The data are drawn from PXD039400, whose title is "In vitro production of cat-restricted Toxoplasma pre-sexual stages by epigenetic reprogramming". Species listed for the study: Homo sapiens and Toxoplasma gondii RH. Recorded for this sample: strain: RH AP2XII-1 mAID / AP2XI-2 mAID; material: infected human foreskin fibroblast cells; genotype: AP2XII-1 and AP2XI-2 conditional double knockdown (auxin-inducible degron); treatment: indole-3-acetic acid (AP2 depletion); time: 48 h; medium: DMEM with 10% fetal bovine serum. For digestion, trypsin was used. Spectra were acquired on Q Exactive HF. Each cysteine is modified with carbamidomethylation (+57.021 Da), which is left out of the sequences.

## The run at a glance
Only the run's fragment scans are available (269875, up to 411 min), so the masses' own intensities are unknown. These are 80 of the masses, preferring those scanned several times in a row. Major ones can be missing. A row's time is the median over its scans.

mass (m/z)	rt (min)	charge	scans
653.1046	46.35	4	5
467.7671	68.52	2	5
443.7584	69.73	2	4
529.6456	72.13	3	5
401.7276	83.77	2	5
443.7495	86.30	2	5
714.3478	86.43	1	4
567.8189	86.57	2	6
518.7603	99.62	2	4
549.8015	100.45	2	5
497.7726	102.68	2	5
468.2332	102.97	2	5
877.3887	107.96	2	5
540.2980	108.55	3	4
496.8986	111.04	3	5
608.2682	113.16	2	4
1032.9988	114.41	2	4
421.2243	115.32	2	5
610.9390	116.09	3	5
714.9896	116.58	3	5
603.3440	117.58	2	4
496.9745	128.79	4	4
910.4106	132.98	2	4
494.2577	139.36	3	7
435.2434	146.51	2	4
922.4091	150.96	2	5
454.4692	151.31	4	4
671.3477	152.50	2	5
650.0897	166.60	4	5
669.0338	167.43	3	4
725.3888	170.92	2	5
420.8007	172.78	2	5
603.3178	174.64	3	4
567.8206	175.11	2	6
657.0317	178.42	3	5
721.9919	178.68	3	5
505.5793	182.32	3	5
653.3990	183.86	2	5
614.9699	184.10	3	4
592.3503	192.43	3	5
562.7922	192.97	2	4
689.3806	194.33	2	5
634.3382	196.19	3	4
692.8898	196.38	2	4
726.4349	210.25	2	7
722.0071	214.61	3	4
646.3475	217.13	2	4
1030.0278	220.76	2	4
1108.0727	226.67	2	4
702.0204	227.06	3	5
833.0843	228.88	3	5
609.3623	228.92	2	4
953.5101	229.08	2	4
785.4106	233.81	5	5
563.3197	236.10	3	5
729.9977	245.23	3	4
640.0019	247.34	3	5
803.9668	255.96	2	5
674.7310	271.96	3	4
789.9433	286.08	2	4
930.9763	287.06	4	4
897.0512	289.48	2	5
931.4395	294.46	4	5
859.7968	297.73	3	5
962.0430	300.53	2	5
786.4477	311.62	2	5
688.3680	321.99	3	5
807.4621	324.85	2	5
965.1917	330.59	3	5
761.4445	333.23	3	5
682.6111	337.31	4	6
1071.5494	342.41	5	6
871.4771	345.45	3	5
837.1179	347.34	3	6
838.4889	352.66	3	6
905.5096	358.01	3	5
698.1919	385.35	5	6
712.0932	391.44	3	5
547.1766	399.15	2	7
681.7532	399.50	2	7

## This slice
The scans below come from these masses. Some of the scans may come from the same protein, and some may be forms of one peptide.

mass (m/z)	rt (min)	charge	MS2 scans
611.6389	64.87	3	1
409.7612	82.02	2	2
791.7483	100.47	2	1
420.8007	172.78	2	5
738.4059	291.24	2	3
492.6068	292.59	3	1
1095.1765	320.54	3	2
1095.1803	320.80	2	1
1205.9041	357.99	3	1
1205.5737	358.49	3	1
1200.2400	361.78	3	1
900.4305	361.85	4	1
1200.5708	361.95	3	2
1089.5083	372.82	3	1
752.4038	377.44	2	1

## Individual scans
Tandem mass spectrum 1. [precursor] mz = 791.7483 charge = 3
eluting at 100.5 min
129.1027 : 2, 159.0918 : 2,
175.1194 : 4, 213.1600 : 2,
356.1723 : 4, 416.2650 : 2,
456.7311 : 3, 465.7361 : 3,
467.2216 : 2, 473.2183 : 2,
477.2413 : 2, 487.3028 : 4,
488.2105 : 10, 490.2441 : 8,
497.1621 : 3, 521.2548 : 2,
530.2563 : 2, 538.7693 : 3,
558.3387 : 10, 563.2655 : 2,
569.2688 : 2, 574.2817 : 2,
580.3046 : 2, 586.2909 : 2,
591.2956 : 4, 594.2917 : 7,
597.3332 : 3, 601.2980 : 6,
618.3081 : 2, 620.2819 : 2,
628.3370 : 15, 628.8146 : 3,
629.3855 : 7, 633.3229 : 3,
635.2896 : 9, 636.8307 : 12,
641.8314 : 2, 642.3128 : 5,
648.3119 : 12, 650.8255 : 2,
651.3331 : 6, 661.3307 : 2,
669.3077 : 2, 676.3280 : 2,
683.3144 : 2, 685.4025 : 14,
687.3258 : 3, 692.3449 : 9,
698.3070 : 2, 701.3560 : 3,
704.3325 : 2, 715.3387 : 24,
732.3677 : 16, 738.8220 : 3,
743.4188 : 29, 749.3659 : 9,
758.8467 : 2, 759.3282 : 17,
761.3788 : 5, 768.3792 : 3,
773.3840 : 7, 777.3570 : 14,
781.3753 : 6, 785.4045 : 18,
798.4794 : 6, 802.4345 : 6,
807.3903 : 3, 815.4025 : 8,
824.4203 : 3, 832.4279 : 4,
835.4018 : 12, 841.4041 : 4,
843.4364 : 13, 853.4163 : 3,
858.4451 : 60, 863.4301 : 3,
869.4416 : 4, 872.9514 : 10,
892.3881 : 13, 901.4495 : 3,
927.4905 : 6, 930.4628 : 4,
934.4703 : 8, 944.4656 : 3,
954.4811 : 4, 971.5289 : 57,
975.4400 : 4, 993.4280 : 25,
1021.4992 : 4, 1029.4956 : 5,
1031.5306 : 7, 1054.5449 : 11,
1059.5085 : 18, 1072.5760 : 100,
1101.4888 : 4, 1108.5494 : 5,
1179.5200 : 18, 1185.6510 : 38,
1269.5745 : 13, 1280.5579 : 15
Assigned peaks:
mz,ion
1072.5760,y11
858.4451,y9
971.5289,y10
1185.6510,y12
743.4188,y8
715.3387,b6
785.4045,precursor-H2O+++
1059.5085,b9
843.4364,b7
558.3387,y6
488.2105,b4
692.3449,b12-H2O++
815.4025,b14++
934.4703,b17-H2O++
594.2917,b10++
629.3855,y7
601.2980,b5
651.3331,b11++ isotope
642.3128,b11-NH3++
487.3028,y5
930.4628,b8
841.4041,y9-NH3
175.1194,y1
465.7361,b8++
456.7311,b8-H2O++
863.4301,b15-H2O++
701.3560,b12++
530.2563,b9++
521.2548,b9-H2O++
698.3070,b6-NH3
641.8314,b11-H2O++
650.8255,b11++
416.2650,y4
ID: SREDLNKSEQLTLDNAAAAVAR with an M+1 precursor
Probability: 0.99
Protein: HEAT repeat-containing protein (BN1205_024070, B9PGR6, Toxoplasma gondii)

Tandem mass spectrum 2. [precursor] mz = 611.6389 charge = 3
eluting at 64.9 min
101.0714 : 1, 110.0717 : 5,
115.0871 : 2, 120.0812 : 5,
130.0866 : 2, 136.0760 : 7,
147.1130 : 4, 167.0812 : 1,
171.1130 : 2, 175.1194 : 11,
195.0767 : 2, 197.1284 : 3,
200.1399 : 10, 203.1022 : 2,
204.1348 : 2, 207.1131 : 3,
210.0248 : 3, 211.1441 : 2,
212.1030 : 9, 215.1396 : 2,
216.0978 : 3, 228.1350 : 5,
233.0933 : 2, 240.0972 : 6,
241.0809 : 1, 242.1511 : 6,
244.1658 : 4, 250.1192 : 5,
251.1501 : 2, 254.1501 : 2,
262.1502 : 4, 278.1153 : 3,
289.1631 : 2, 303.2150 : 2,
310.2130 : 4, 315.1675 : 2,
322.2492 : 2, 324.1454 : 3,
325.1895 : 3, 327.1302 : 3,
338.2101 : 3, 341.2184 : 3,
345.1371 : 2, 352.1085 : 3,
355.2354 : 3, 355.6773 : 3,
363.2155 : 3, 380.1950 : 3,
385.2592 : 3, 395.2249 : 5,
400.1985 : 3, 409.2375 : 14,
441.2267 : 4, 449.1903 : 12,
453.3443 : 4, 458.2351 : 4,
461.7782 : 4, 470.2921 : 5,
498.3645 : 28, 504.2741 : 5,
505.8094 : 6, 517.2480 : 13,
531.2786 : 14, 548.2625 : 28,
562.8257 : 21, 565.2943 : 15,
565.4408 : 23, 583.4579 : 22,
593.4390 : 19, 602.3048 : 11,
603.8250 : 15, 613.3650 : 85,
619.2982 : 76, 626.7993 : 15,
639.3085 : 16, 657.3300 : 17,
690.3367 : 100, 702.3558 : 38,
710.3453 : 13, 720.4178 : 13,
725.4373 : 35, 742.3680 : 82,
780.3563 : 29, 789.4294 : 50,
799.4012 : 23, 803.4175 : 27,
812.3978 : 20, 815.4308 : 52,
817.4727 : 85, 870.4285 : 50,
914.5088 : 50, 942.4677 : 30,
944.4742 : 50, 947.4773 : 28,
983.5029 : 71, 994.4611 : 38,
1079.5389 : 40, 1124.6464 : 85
Assigned peaks:
mz,ion
690.3367,y6
619.2982,y5
548.2625,y4
947.4773,y9
803.4175,y7
799.4012,b8
657.3300,b6
639.3085,y13++
710.3453,b7-H2O
449.1903,y3
175.1194,y1
242.1511,internal AAV
355.2354,internal LAAV
216.0978,internal ASG
289.1631,y2
101.0714,a1
ID: QALQDTAASGSLAAVCNR
Probability: 0.99
Protein: HEAT repeat-containing protein (BN1205_024070, B9PGR6, Toxoplasma gondii)

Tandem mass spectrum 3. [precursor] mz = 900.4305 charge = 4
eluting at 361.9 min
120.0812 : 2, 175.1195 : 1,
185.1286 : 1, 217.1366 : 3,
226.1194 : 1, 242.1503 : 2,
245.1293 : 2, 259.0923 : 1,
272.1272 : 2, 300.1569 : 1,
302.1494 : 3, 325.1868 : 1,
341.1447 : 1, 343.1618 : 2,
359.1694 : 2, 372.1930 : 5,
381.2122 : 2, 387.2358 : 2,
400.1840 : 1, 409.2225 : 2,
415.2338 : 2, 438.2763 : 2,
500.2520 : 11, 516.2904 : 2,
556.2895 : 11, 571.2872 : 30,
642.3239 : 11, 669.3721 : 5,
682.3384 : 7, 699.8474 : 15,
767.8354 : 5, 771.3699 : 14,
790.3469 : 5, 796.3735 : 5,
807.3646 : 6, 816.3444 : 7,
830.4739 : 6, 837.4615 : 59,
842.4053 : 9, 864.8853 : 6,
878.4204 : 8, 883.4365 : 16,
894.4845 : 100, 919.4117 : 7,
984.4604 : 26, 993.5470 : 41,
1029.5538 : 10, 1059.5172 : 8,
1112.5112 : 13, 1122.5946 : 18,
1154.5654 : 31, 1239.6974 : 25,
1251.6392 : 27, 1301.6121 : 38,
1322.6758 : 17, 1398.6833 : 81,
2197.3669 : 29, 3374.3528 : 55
Assigned peaks:
mz,ion
894.4845,y8
837.4615,y7
993.5470,y9
1251.6392,y11
1122.5946,y10
1322.6758,y12
556.2895,y4
669.3721,y5
217.1366,a2
242.1503,internal ALG
245.1293,b2
409.2225,y3
343.1618,internal VGDA
120.0812,imm. F
325.1868,internal VGPA
175.1195,y1
226.1194,internal GPA
ID: LMEEDEDKETVGDACVALGTLAEEVGPAIFFSR
Probability: 0.90
Protein: HEAT repeat-containing protein (BN1205_024070, B9PGR6, Toxoplasma gondii)

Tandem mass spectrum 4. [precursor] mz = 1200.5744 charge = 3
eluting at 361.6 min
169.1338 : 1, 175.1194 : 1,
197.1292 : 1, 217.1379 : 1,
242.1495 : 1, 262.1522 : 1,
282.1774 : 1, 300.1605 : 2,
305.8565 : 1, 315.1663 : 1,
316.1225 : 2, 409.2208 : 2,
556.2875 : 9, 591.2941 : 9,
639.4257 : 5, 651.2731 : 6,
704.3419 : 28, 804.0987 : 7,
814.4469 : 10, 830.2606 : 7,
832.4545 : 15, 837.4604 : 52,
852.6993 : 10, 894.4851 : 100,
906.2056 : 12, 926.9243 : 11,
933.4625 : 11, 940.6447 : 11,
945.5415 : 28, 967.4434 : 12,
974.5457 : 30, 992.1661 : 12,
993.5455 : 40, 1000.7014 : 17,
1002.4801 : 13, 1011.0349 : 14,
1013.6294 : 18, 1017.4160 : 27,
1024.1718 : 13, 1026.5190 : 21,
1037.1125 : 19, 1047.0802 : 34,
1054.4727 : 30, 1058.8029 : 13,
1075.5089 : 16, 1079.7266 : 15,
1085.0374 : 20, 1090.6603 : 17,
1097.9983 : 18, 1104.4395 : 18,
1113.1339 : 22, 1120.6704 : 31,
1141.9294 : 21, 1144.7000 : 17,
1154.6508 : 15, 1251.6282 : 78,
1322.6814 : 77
Assigned peaks:
mz,ion
894.4851,y8
1251.6282,y11
1322.6814,y12
837.4604,y7
993.5455,y9
556.2875,y4
651.2731,b11-H2O++
409.2208,y3
175.1194,y1
217.1379,a2
242.1495,internal ALG
262.1522,y2
ID: LMEEDEDKETVGDACVALGTLAEEVGPAIFFSR with an M+1 precursor
Probability: 0.90
Protein: HEAT repeat-containing protein (BN1205_024070, B9PGR6, Toxoplasma gondii)

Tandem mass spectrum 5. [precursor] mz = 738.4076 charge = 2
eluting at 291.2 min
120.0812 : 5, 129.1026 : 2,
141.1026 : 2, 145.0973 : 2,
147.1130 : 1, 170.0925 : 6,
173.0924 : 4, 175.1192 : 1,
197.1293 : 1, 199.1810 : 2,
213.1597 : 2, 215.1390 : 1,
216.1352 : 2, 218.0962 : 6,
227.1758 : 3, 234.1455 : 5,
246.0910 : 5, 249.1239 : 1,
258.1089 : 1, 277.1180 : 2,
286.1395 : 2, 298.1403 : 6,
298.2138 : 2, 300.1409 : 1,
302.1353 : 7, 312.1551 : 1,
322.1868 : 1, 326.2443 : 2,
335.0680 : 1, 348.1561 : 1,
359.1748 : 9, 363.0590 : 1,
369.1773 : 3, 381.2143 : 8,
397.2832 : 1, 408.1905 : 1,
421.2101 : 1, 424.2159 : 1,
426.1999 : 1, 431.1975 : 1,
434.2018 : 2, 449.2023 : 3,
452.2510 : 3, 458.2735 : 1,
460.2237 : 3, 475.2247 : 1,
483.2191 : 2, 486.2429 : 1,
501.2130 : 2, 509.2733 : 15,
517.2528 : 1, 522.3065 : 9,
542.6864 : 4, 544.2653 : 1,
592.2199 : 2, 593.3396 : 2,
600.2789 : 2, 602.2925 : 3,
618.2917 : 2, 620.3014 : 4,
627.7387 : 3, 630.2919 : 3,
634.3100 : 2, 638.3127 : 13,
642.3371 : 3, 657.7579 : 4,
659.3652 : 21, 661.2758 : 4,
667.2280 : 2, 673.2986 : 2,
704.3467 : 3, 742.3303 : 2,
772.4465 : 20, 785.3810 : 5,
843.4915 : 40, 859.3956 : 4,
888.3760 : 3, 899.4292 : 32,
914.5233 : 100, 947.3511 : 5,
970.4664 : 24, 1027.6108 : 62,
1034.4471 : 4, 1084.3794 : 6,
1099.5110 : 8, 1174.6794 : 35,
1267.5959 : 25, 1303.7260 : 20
Assigned peaks:
mz,ion
914.5233,y8
1027.6108,y9
843.4915,y7
1174.6794,y10
659.3652,y5
772.4465,y6
1303.7260,y11
522.3065,y4
302.1353,b3
120.0812,imm. F
173.0924,b2
449.2023,b4
642.3371,y5-NH3
277.1180,internal EF
145.0973,a2
421.2101,a4
348.1561,internal AEF
249.1239,internal EF-CO
175.1192,y1
322.1868,y2
431.1975,b4-H2O
ID: TAEFLAALHSIFR
Probability: 0.99
Protein: HEAT repeat-containing protein (BN1205_024070, B9PGR6, Toxoplasma gondii)

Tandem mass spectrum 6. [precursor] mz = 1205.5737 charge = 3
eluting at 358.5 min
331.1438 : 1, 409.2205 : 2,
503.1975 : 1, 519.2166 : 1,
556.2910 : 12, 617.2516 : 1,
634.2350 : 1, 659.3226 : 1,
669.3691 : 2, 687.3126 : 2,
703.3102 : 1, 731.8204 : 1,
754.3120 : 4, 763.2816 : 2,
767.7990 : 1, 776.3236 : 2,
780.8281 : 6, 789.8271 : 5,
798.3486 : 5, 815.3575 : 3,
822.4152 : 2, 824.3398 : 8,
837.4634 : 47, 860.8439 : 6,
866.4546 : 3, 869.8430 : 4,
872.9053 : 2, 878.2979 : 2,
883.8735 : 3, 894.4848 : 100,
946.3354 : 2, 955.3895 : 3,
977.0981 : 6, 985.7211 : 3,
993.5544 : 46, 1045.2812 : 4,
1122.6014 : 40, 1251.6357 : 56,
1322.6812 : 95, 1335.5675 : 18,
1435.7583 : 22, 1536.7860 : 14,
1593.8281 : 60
Against scan 3, this peptide measures about 16.01 Da heavier. The peaks in common include that scan's y4, y5, y7, y8, y9, y10, y11 and y12.
Assigned peaks:
mz,ion
894.4848,y8
1322.6812,y12
1593.8281,y15
1251.6357,y11
837.4634,y7
993.5544,y9
1122.6014,y10
1435.7583,y13
1335.5675,b11
1536.7860,y14
556.2910,y4
780.8281,b14-H2O++
860.8439,b15-H2O++
789.8271,b14++
754.3120,b13++
869.8430,b15++
878.2979,b7
409.2205,y3
669.3691,y5
763.2816,b6
519.2166,b4
634.2350,b5
331.1438,internal ACV
ID: LM[+15.9949]EEDEDKETVGDACVALGTLAEEVGPAIFFSR
Probability: 0.99
Protein: HEAT repeat-containing protein (BN1205_024070, B9PGR6, Toxoplasma gondii)

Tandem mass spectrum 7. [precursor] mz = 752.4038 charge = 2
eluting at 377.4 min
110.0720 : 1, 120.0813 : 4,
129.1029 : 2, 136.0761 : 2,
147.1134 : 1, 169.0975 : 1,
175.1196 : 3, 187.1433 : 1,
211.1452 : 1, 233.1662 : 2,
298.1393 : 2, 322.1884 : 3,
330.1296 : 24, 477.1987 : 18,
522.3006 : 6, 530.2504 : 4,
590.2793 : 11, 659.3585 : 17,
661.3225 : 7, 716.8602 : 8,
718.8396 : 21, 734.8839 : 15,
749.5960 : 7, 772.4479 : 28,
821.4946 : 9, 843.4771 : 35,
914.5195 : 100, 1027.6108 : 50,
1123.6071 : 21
Compared with scan 5, this peptide measures about 27.99 Da heavier. Shared peaks include that scan's y1, y2, y4, y5, y6, y7, y8 and y9. Moved by the same mass: scan 5's b3 to 330.1296, b4 to 477.1987.
Assigned peaks:
mz,ion
914.5195,y8
1027.6108,y9
843.4771,y7
772.4479,y6
330.1296,b3
477.1987,b4
659.3585,y5
590.2793,b5
661.3225,b6
522.3006,y4
120.0813,imm. F
175.1196,y1
322.1884,y2
110.0720,imm. H
ID: [+27.9949]-TAEFLAALHSIFR
Probability: 0.90
Protein: HEAT repeat-containing protein (BN1205_024070, B9PGR6, Toxoplasma gondii)

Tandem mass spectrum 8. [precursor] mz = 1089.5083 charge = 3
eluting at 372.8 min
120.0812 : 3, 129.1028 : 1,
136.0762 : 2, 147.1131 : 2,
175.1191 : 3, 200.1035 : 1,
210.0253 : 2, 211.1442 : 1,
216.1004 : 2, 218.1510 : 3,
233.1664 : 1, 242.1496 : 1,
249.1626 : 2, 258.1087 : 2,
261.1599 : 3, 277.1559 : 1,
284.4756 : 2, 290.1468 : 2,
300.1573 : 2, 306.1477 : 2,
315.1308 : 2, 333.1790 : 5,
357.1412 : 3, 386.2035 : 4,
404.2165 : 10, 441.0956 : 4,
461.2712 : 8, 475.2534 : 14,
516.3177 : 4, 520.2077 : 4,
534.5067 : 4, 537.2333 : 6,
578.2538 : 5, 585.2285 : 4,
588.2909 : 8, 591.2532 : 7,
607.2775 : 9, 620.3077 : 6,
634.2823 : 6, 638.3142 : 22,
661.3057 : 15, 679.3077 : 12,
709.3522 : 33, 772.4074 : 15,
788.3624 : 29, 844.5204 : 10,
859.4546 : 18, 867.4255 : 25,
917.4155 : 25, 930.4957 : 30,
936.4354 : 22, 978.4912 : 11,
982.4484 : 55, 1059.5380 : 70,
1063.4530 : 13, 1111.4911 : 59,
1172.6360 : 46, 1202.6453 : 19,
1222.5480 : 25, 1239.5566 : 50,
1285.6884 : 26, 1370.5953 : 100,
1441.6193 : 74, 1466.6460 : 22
Assigned peaks:
mz,ion
1370.5953,y13
1441.6193,y14
1111.4911,y11
982.4484,y10
1239.5566,y12
709.3522,y7
867.4255,y9
1466.6460,b15
936.4354,b10
638.3142,y6
661.3057,b7-H2O
475.2534,y5
679.3077,b7
404.2165,y4
537.2333,b5
620.3077,y6-H2O
333.1790,y3
520.2077,b5-NH3
386.2035,y4-H2O
218.1510,y2
357.1412,b4-NH3
261.1599,internal FL
120.0812,imm. F
136.0762,imm. Y
216.1004,b2
147.1131,y1
258.1087,internal QE
300.1573,internal AEV
306.1477,internal AYA
129.1028,y1-H2O
233.1664,internal FL-CO
ID: QSSAYAASGLGCLAEVFLAMQEDSAAYAADAK
Probability: 0.99
Protein: HEAT repeat-containing protein (BN1205_024070, B9PGR6, Toxoplasma gondii)

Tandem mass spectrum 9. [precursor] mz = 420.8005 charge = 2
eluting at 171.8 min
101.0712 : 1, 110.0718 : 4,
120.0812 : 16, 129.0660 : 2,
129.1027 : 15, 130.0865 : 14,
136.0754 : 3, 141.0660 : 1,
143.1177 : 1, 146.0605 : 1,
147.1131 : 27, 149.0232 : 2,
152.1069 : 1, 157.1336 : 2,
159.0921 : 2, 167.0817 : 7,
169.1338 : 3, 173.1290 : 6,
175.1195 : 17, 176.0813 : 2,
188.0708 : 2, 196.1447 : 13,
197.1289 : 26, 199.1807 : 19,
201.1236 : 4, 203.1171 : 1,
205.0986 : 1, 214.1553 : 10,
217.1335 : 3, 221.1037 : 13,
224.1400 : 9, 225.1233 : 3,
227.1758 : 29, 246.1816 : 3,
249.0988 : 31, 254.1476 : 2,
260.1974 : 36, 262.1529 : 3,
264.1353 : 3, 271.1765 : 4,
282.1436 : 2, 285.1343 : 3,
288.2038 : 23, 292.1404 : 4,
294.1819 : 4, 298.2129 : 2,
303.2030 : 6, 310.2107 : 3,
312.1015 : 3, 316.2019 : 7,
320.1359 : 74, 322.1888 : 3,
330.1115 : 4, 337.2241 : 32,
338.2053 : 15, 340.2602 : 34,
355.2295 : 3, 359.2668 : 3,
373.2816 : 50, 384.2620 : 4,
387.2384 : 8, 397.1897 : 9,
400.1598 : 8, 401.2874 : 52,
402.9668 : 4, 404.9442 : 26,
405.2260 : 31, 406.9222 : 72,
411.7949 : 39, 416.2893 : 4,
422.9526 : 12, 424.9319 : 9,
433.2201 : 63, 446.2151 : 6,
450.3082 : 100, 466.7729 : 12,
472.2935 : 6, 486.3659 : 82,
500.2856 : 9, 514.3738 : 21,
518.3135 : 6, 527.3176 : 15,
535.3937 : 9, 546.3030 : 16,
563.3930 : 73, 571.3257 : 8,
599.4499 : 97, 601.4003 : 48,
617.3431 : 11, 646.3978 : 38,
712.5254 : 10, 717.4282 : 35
Assigned peaks:
mz,ion
450.3082,b4-H2O
599.4499,y5
486.3659,y4
563.3930,b5-H2O
373.2816,y3
411.7949,precursor-H2O++
260.1974,y2
340.2602,internal LLL
337.2241,b3-H2O
147.1131,y1
338.2053,b3-NH3
129.1027,y1-H2O
130.0865,y1-NH3
214.1553,a2
224.1400,b2-H2O
225.1233,b2-NH3
101.0712,a1
ID: QLLLLLK
Probability: 0.80
Other candidates: QLILIIK (0.20)
Protein: HEAT repeat-containing protein (BN1205_024070, B9PGR6, Toxoplasma gondii) (or a close relative)

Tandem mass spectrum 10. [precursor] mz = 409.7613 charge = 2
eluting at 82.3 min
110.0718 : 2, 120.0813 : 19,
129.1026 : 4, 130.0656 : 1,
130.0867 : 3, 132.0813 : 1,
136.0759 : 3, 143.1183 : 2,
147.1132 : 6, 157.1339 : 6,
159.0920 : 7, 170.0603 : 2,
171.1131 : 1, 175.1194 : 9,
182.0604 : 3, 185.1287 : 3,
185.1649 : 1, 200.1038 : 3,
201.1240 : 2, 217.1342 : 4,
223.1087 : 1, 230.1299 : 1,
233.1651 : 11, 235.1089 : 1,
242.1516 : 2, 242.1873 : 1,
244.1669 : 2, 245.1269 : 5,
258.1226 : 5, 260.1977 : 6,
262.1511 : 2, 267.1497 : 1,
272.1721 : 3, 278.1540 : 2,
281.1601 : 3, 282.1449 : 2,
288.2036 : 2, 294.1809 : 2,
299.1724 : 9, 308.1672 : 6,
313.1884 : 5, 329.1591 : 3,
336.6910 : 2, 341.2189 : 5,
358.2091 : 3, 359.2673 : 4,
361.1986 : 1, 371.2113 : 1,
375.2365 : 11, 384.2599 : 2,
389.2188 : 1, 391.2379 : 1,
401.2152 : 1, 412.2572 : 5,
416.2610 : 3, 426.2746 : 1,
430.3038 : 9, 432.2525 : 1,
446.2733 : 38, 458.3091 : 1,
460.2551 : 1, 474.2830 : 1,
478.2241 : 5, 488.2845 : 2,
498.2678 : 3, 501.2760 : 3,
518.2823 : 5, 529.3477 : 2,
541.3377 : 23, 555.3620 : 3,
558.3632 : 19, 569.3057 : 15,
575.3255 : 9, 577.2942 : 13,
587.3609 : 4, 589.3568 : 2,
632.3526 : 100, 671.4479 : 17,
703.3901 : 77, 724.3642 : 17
Assigned peaks:
mz,ion
541.3377,y5-NH3
558.3632,y5
120.0813,imm. F
671.4479,y6
233.1651,a2
299.1724,internal QAV
430.3038,y4
260.1977,y2
147.1132,y1
313.1884,internal LQA
412.2572,internal LQAV
359.2673,y3
129.1026,y1-H2O
130.0867,y1-NH3
389.2188,b3
242.1873,y2-H2O
460.2551,b4
371.2113,b3-H2O
ID: FLQAVLK
Probability: 0.99
Protein: HEAT repeat-containing protein (BN1205_024070, B9PGR6, Toxoplasma gondii)

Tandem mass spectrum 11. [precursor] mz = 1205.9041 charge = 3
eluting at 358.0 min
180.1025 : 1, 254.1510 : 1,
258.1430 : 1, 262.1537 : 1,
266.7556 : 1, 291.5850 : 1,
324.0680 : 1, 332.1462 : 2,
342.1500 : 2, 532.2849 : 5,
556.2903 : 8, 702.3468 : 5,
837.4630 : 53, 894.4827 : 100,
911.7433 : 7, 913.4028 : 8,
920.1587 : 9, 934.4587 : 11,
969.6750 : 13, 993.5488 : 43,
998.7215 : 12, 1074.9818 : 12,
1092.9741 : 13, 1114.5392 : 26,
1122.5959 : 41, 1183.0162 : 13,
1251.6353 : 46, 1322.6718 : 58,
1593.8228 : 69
Assigned peaks:
mz,ion
894.4827,y8
1593.8228,y15
1322.6718,y12
837.4630,y7
1251.6353,y11
993.5488,y9
1122.5959,y10
556.2903,y4
262.1537,y2
258.1430,internal KE
254.1510,internal VGP
ID: LM[+15.9949]EEDEDKETVGDACVALGTLAEEVGPAIFFSR with an M+1 precursor
Probability: 0.90
Protein: HEAT repeat-containing protein (BN1205_024070, B9PGR6, Toxoplasma gondii)

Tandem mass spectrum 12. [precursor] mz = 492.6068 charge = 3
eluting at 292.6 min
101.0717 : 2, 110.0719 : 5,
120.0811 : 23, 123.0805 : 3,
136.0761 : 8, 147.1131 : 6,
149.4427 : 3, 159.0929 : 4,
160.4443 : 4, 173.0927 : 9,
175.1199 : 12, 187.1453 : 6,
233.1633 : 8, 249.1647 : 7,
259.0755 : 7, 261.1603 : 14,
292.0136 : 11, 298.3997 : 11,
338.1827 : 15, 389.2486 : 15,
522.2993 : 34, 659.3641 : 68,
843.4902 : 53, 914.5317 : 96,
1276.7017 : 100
Same neutral mass as scan 5, at another charge. Recurring here: that scan's b2, y1, y4, y5, y7 and y8.
Assigned peaks:
mz,ion
914.5317,y8
659.3641,y5
843.4902,y7
522.2993,y4
120.0811,imm. F
338.1827,internal LHS
261.1603,internal FL
175.1199,y1
173.0927,b2
110.0719,imm. H
ID: TAEFLAALHSIFR
Probability: 0.99
Protein: HEAT repeat-containing protein (BN1205_024070, B9PGR6, Toxoplasma gondii)

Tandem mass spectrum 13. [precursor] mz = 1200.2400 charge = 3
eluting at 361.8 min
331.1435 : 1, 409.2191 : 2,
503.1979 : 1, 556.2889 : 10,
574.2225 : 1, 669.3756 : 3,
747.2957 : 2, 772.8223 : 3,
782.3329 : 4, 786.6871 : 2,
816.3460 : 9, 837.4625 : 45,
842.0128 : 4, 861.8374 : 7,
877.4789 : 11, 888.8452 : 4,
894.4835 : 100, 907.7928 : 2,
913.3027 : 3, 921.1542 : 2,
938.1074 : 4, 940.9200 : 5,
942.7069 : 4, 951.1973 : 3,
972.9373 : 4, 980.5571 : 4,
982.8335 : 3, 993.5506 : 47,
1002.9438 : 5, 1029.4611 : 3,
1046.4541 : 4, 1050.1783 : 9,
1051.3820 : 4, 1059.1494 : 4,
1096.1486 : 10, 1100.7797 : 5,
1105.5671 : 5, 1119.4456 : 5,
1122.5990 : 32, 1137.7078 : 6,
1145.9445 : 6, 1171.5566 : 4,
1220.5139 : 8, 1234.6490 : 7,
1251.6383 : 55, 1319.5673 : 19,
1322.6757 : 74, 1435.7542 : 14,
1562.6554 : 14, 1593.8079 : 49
Same neutral mass as scan 3, in a different charge state and at about the same time. The peaks in common include that scan's y4, y5, y7, y8, y9, y10, y11 and y12.
Assigned peaks:
mz,ion
894.4835,y8
1322.6757,y12
1251.6383,y11
993.5506,y9
837.4625,y7
1122.5990,y10
1319.5673,b11
1435.7542,y13
1562.6554,b14
556.2889,y4
1220.5139,b10
861.8374,b15++
1119.4456,b9
1105.5671,y10-NH3
669.3756,y5
772.8223,b14-H2O++
409.2191,y3
747.2957,b6
331.1435,internal ACV
ID: LMEEDEDKETVGDACVALGTLAEEVGPAIFFSR
Probability: 0.99
Protein: HEAT repeat-containing protein (BN1205_024070, B9PGR6, Toxoplasma gondii)

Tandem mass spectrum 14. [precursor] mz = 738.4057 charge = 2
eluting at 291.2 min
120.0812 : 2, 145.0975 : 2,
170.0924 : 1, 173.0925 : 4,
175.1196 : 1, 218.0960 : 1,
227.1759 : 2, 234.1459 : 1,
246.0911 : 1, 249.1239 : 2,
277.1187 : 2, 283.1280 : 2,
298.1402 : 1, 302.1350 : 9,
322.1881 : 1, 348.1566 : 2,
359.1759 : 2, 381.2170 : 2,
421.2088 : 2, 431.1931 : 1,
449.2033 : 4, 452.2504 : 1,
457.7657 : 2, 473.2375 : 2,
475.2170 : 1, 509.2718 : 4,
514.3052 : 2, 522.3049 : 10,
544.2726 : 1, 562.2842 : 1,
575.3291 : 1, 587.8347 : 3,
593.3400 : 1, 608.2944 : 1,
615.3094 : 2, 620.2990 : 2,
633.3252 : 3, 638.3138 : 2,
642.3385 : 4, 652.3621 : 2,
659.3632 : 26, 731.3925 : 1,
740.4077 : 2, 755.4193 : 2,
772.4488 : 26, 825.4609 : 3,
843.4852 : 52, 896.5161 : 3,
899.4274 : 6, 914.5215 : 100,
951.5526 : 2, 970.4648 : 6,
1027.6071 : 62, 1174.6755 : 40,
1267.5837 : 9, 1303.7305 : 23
The same neutral mass as scan 12, at another charge. Shared peaks include scan 12's b2, y1, y4, y5, y7 and y8.
Assigned peaks:
mz,ion
914.5215,y8
1027.6071,y9
843.4852,y7
1174.6755,y10
659.3632,y5
772.4488,y6
522.3049,y4
302.1350,b3
173.0925,b2
449.2033,b4
642.3385,y5-NH3
896.5161,y8-H2O
633.3252,b6
457.7657,y8++
514.3052,y9++
277.1187,internal EF
145.0975,a2
120.0812,imm. F
615.3094,b6-H2O
348.1566,internal AEF
755.4193,y6-NH3
652.3621,y11++
249.1239,internal EF-CO
421.2088,a4
562.2842,b5
544.2726,b5-H2O
322.1881,y2
431.1931,b4-H2O
175.1196,y1
ID: TAEFLAALHSIFR
Probability: 0.99
Protein: HEAT repeat-containing protein (BN1205_024070, B9PGR6, Toxoplasma gondii)

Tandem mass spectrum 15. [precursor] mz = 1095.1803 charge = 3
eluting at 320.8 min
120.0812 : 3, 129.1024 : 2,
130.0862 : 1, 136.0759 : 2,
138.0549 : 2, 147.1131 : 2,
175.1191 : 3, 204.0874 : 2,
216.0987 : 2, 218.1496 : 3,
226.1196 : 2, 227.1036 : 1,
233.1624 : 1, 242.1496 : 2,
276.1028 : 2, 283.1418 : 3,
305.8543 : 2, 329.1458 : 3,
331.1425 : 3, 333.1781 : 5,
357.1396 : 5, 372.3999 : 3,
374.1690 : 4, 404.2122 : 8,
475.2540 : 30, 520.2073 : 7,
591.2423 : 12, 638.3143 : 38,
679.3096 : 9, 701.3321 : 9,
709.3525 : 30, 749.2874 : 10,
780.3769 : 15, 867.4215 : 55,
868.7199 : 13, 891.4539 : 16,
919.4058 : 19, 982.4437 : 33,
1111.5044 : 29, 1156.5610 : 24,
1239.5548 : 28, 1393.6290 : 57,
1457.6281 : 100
Assigned peaks:
mz,ion
1457.6281,y14
1393.6290,y14-CH4SO
867.4215,y9
638.3143,y6
982.4437,y10
709.3525,y7
475.2540,y5
1111.5044,y11
1239.5548,y12
919.4058,b10-NH3
780.3769,y8
591.2423,b6-NH3
679.3096,b7
404.2122,y4
520.2073,b5-NH3
357.1396,b4-NH3
333.1781,y3
374.1690,b4
329.1458,internal AADA
331.1425,internal LGC
120.0812,imm. F
218.1496,y2
216.0987,b2
276.1028,internal M[+15.9949]Q
129.1024,y1-H2O
147.1131,y1
136.0759,imm. Y
130.0862,y1-NH3
ID: QSSAYAASGLGCLAEVFLAM[+15.9949]QEDSAAYAADAK with an M+1 precursor
Probability: 0.99
Protein: HEAT repeat-containing protein (BN1205_024070, B9PGR6, Toxoplasma gondii)

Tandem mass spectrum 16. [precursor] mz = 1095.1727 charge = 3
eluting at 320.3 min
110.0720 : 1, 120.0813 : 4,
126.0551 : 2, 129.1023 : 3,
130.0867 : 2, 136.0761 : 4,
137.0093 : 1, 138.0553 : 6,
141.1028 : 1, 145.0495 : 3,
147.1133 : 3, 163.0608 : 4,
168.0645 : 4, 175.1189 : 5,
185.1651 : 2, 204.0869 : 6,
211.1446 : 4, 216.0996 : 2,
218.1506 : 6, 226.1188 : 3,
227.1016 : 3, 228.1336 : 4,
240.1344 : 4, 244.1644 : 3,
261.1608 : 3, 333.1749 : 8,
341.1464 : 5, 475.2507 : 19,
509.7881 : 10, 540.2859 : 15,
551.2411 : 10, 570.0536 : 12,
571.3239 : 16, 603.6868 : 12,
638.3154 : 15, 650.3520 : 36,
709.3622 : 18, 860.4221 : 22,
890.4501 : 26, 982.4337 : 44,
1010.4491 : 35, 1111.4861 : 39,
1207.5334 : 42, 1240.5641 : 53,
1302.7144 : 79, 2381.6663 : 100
Assigned peaks:
mz,ion
982.4337,y10
1111.4861,y11
475.2507,y5
709.3622,y7
638.3154,y6
333.1749,y3
218.1506,y2
136.0761,imm. Y
120.0813,imm. F
228.1336,internal GLG
129.1023,y1-H2O
147.1133,y1
130.0867,y1-NH3
216.0996,b2
ID: QSSAYAASGLGCLAEVFLAM[+15.9949]QEDSAAYAADAK with an M+1 precursor
Probability: 0.90
Protein: HEAT repeat-containing protein (BN1205_024070, B9PGR6, Toxoplasma gondii)

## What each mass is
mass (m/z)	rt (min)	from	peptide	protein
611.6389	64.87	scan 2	QALQDTAASGSLAAVCNR	HEAT repeat-containing protein (B9PGR6)
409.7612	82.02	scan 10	FLQAVLK	HEAT repeat-containing protein (B9PGR6)
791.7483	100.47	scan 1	SREDLNKSEQLTLDNAAAAVAR with an M+1 precursor	HEAT repeat-containing protein (B9PGR6)
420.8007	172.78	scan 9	QLLLLLK (I or L uncertain)	HEAT repeat-containing protein (B9PGR6) (or a close relative)
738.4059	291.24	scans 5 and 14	TAEFLAALHSIFR	HEAT repeat-containing protein (B9PGR6)
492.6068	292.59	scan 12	TAEFLAALHSIFR	HEAT repeat-containing protein (B9PGR6)
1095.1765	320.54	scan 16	QSSAYAASGLGCLAEVFLAM[+15.9949]QEDSAAYAADAK with an M+1 precursor	HEAT repeat-containing protein (B9PGR6)
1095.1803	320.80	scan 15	QSSAYAASGLGCLAEVFLAM[+15.9949]QEDSAAYAADAK with an M+1 precursor	HEAT repeat-containing protein (B9PGR6)
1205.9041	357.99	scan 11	LM[+15.9949]EEDEDKETVGDACVALGTLAEEVGPAIFFSR with an M+1 precursor	HEAT repeat-containing protein (B9PGR6)
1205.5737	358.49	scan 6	LM[+15.9949]EEDEDKETVGDACVALGTLAEEVGPAIFFSR	HEAT repeat-containing protein (B9PGR6)
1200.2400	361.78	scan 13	LMEEDEDKETVGDACVALGTLAEEVGPAIFFSR	HEAT repeat-containing protein (B9PGR6)
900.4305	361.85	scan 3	LMEEDEDKETVGDACVALGTLAEEVGPAIFFSR	HEAT repeat-containing protein (B9PGR6)
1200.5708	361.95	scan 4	LMEEDEDKETVGDACVALGTLAEEVGPAIFFSR with an M+1 precursor	HEAT repeat-containing protein (B9PGR6)
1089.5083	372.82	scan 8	QSSAYAASGLGCLAEVFLAMQEDSAAYAADAK	HEAT repeat-containing protein (B9PGR6)
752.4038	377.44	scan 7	[+27.9949]-TAEFLAALHSIFR	HEAT repeat-containing protein (B9PGR6)

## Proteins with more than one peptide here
- Scans 1, 2, 3, 4, 5, 6, 7, 8, 9, 10, 11, 12, 13, 14, 15 and 16: 7 peptides of HEAT repeat-containing protein (BN1205_024070, B9PGR6, Toxoplasma gondii). These scans cover residues 808-840, 849-855, 900-917, 939-977 and 1012-1046 of its 1169 residues. 1 of the peptides could also come from a close relative.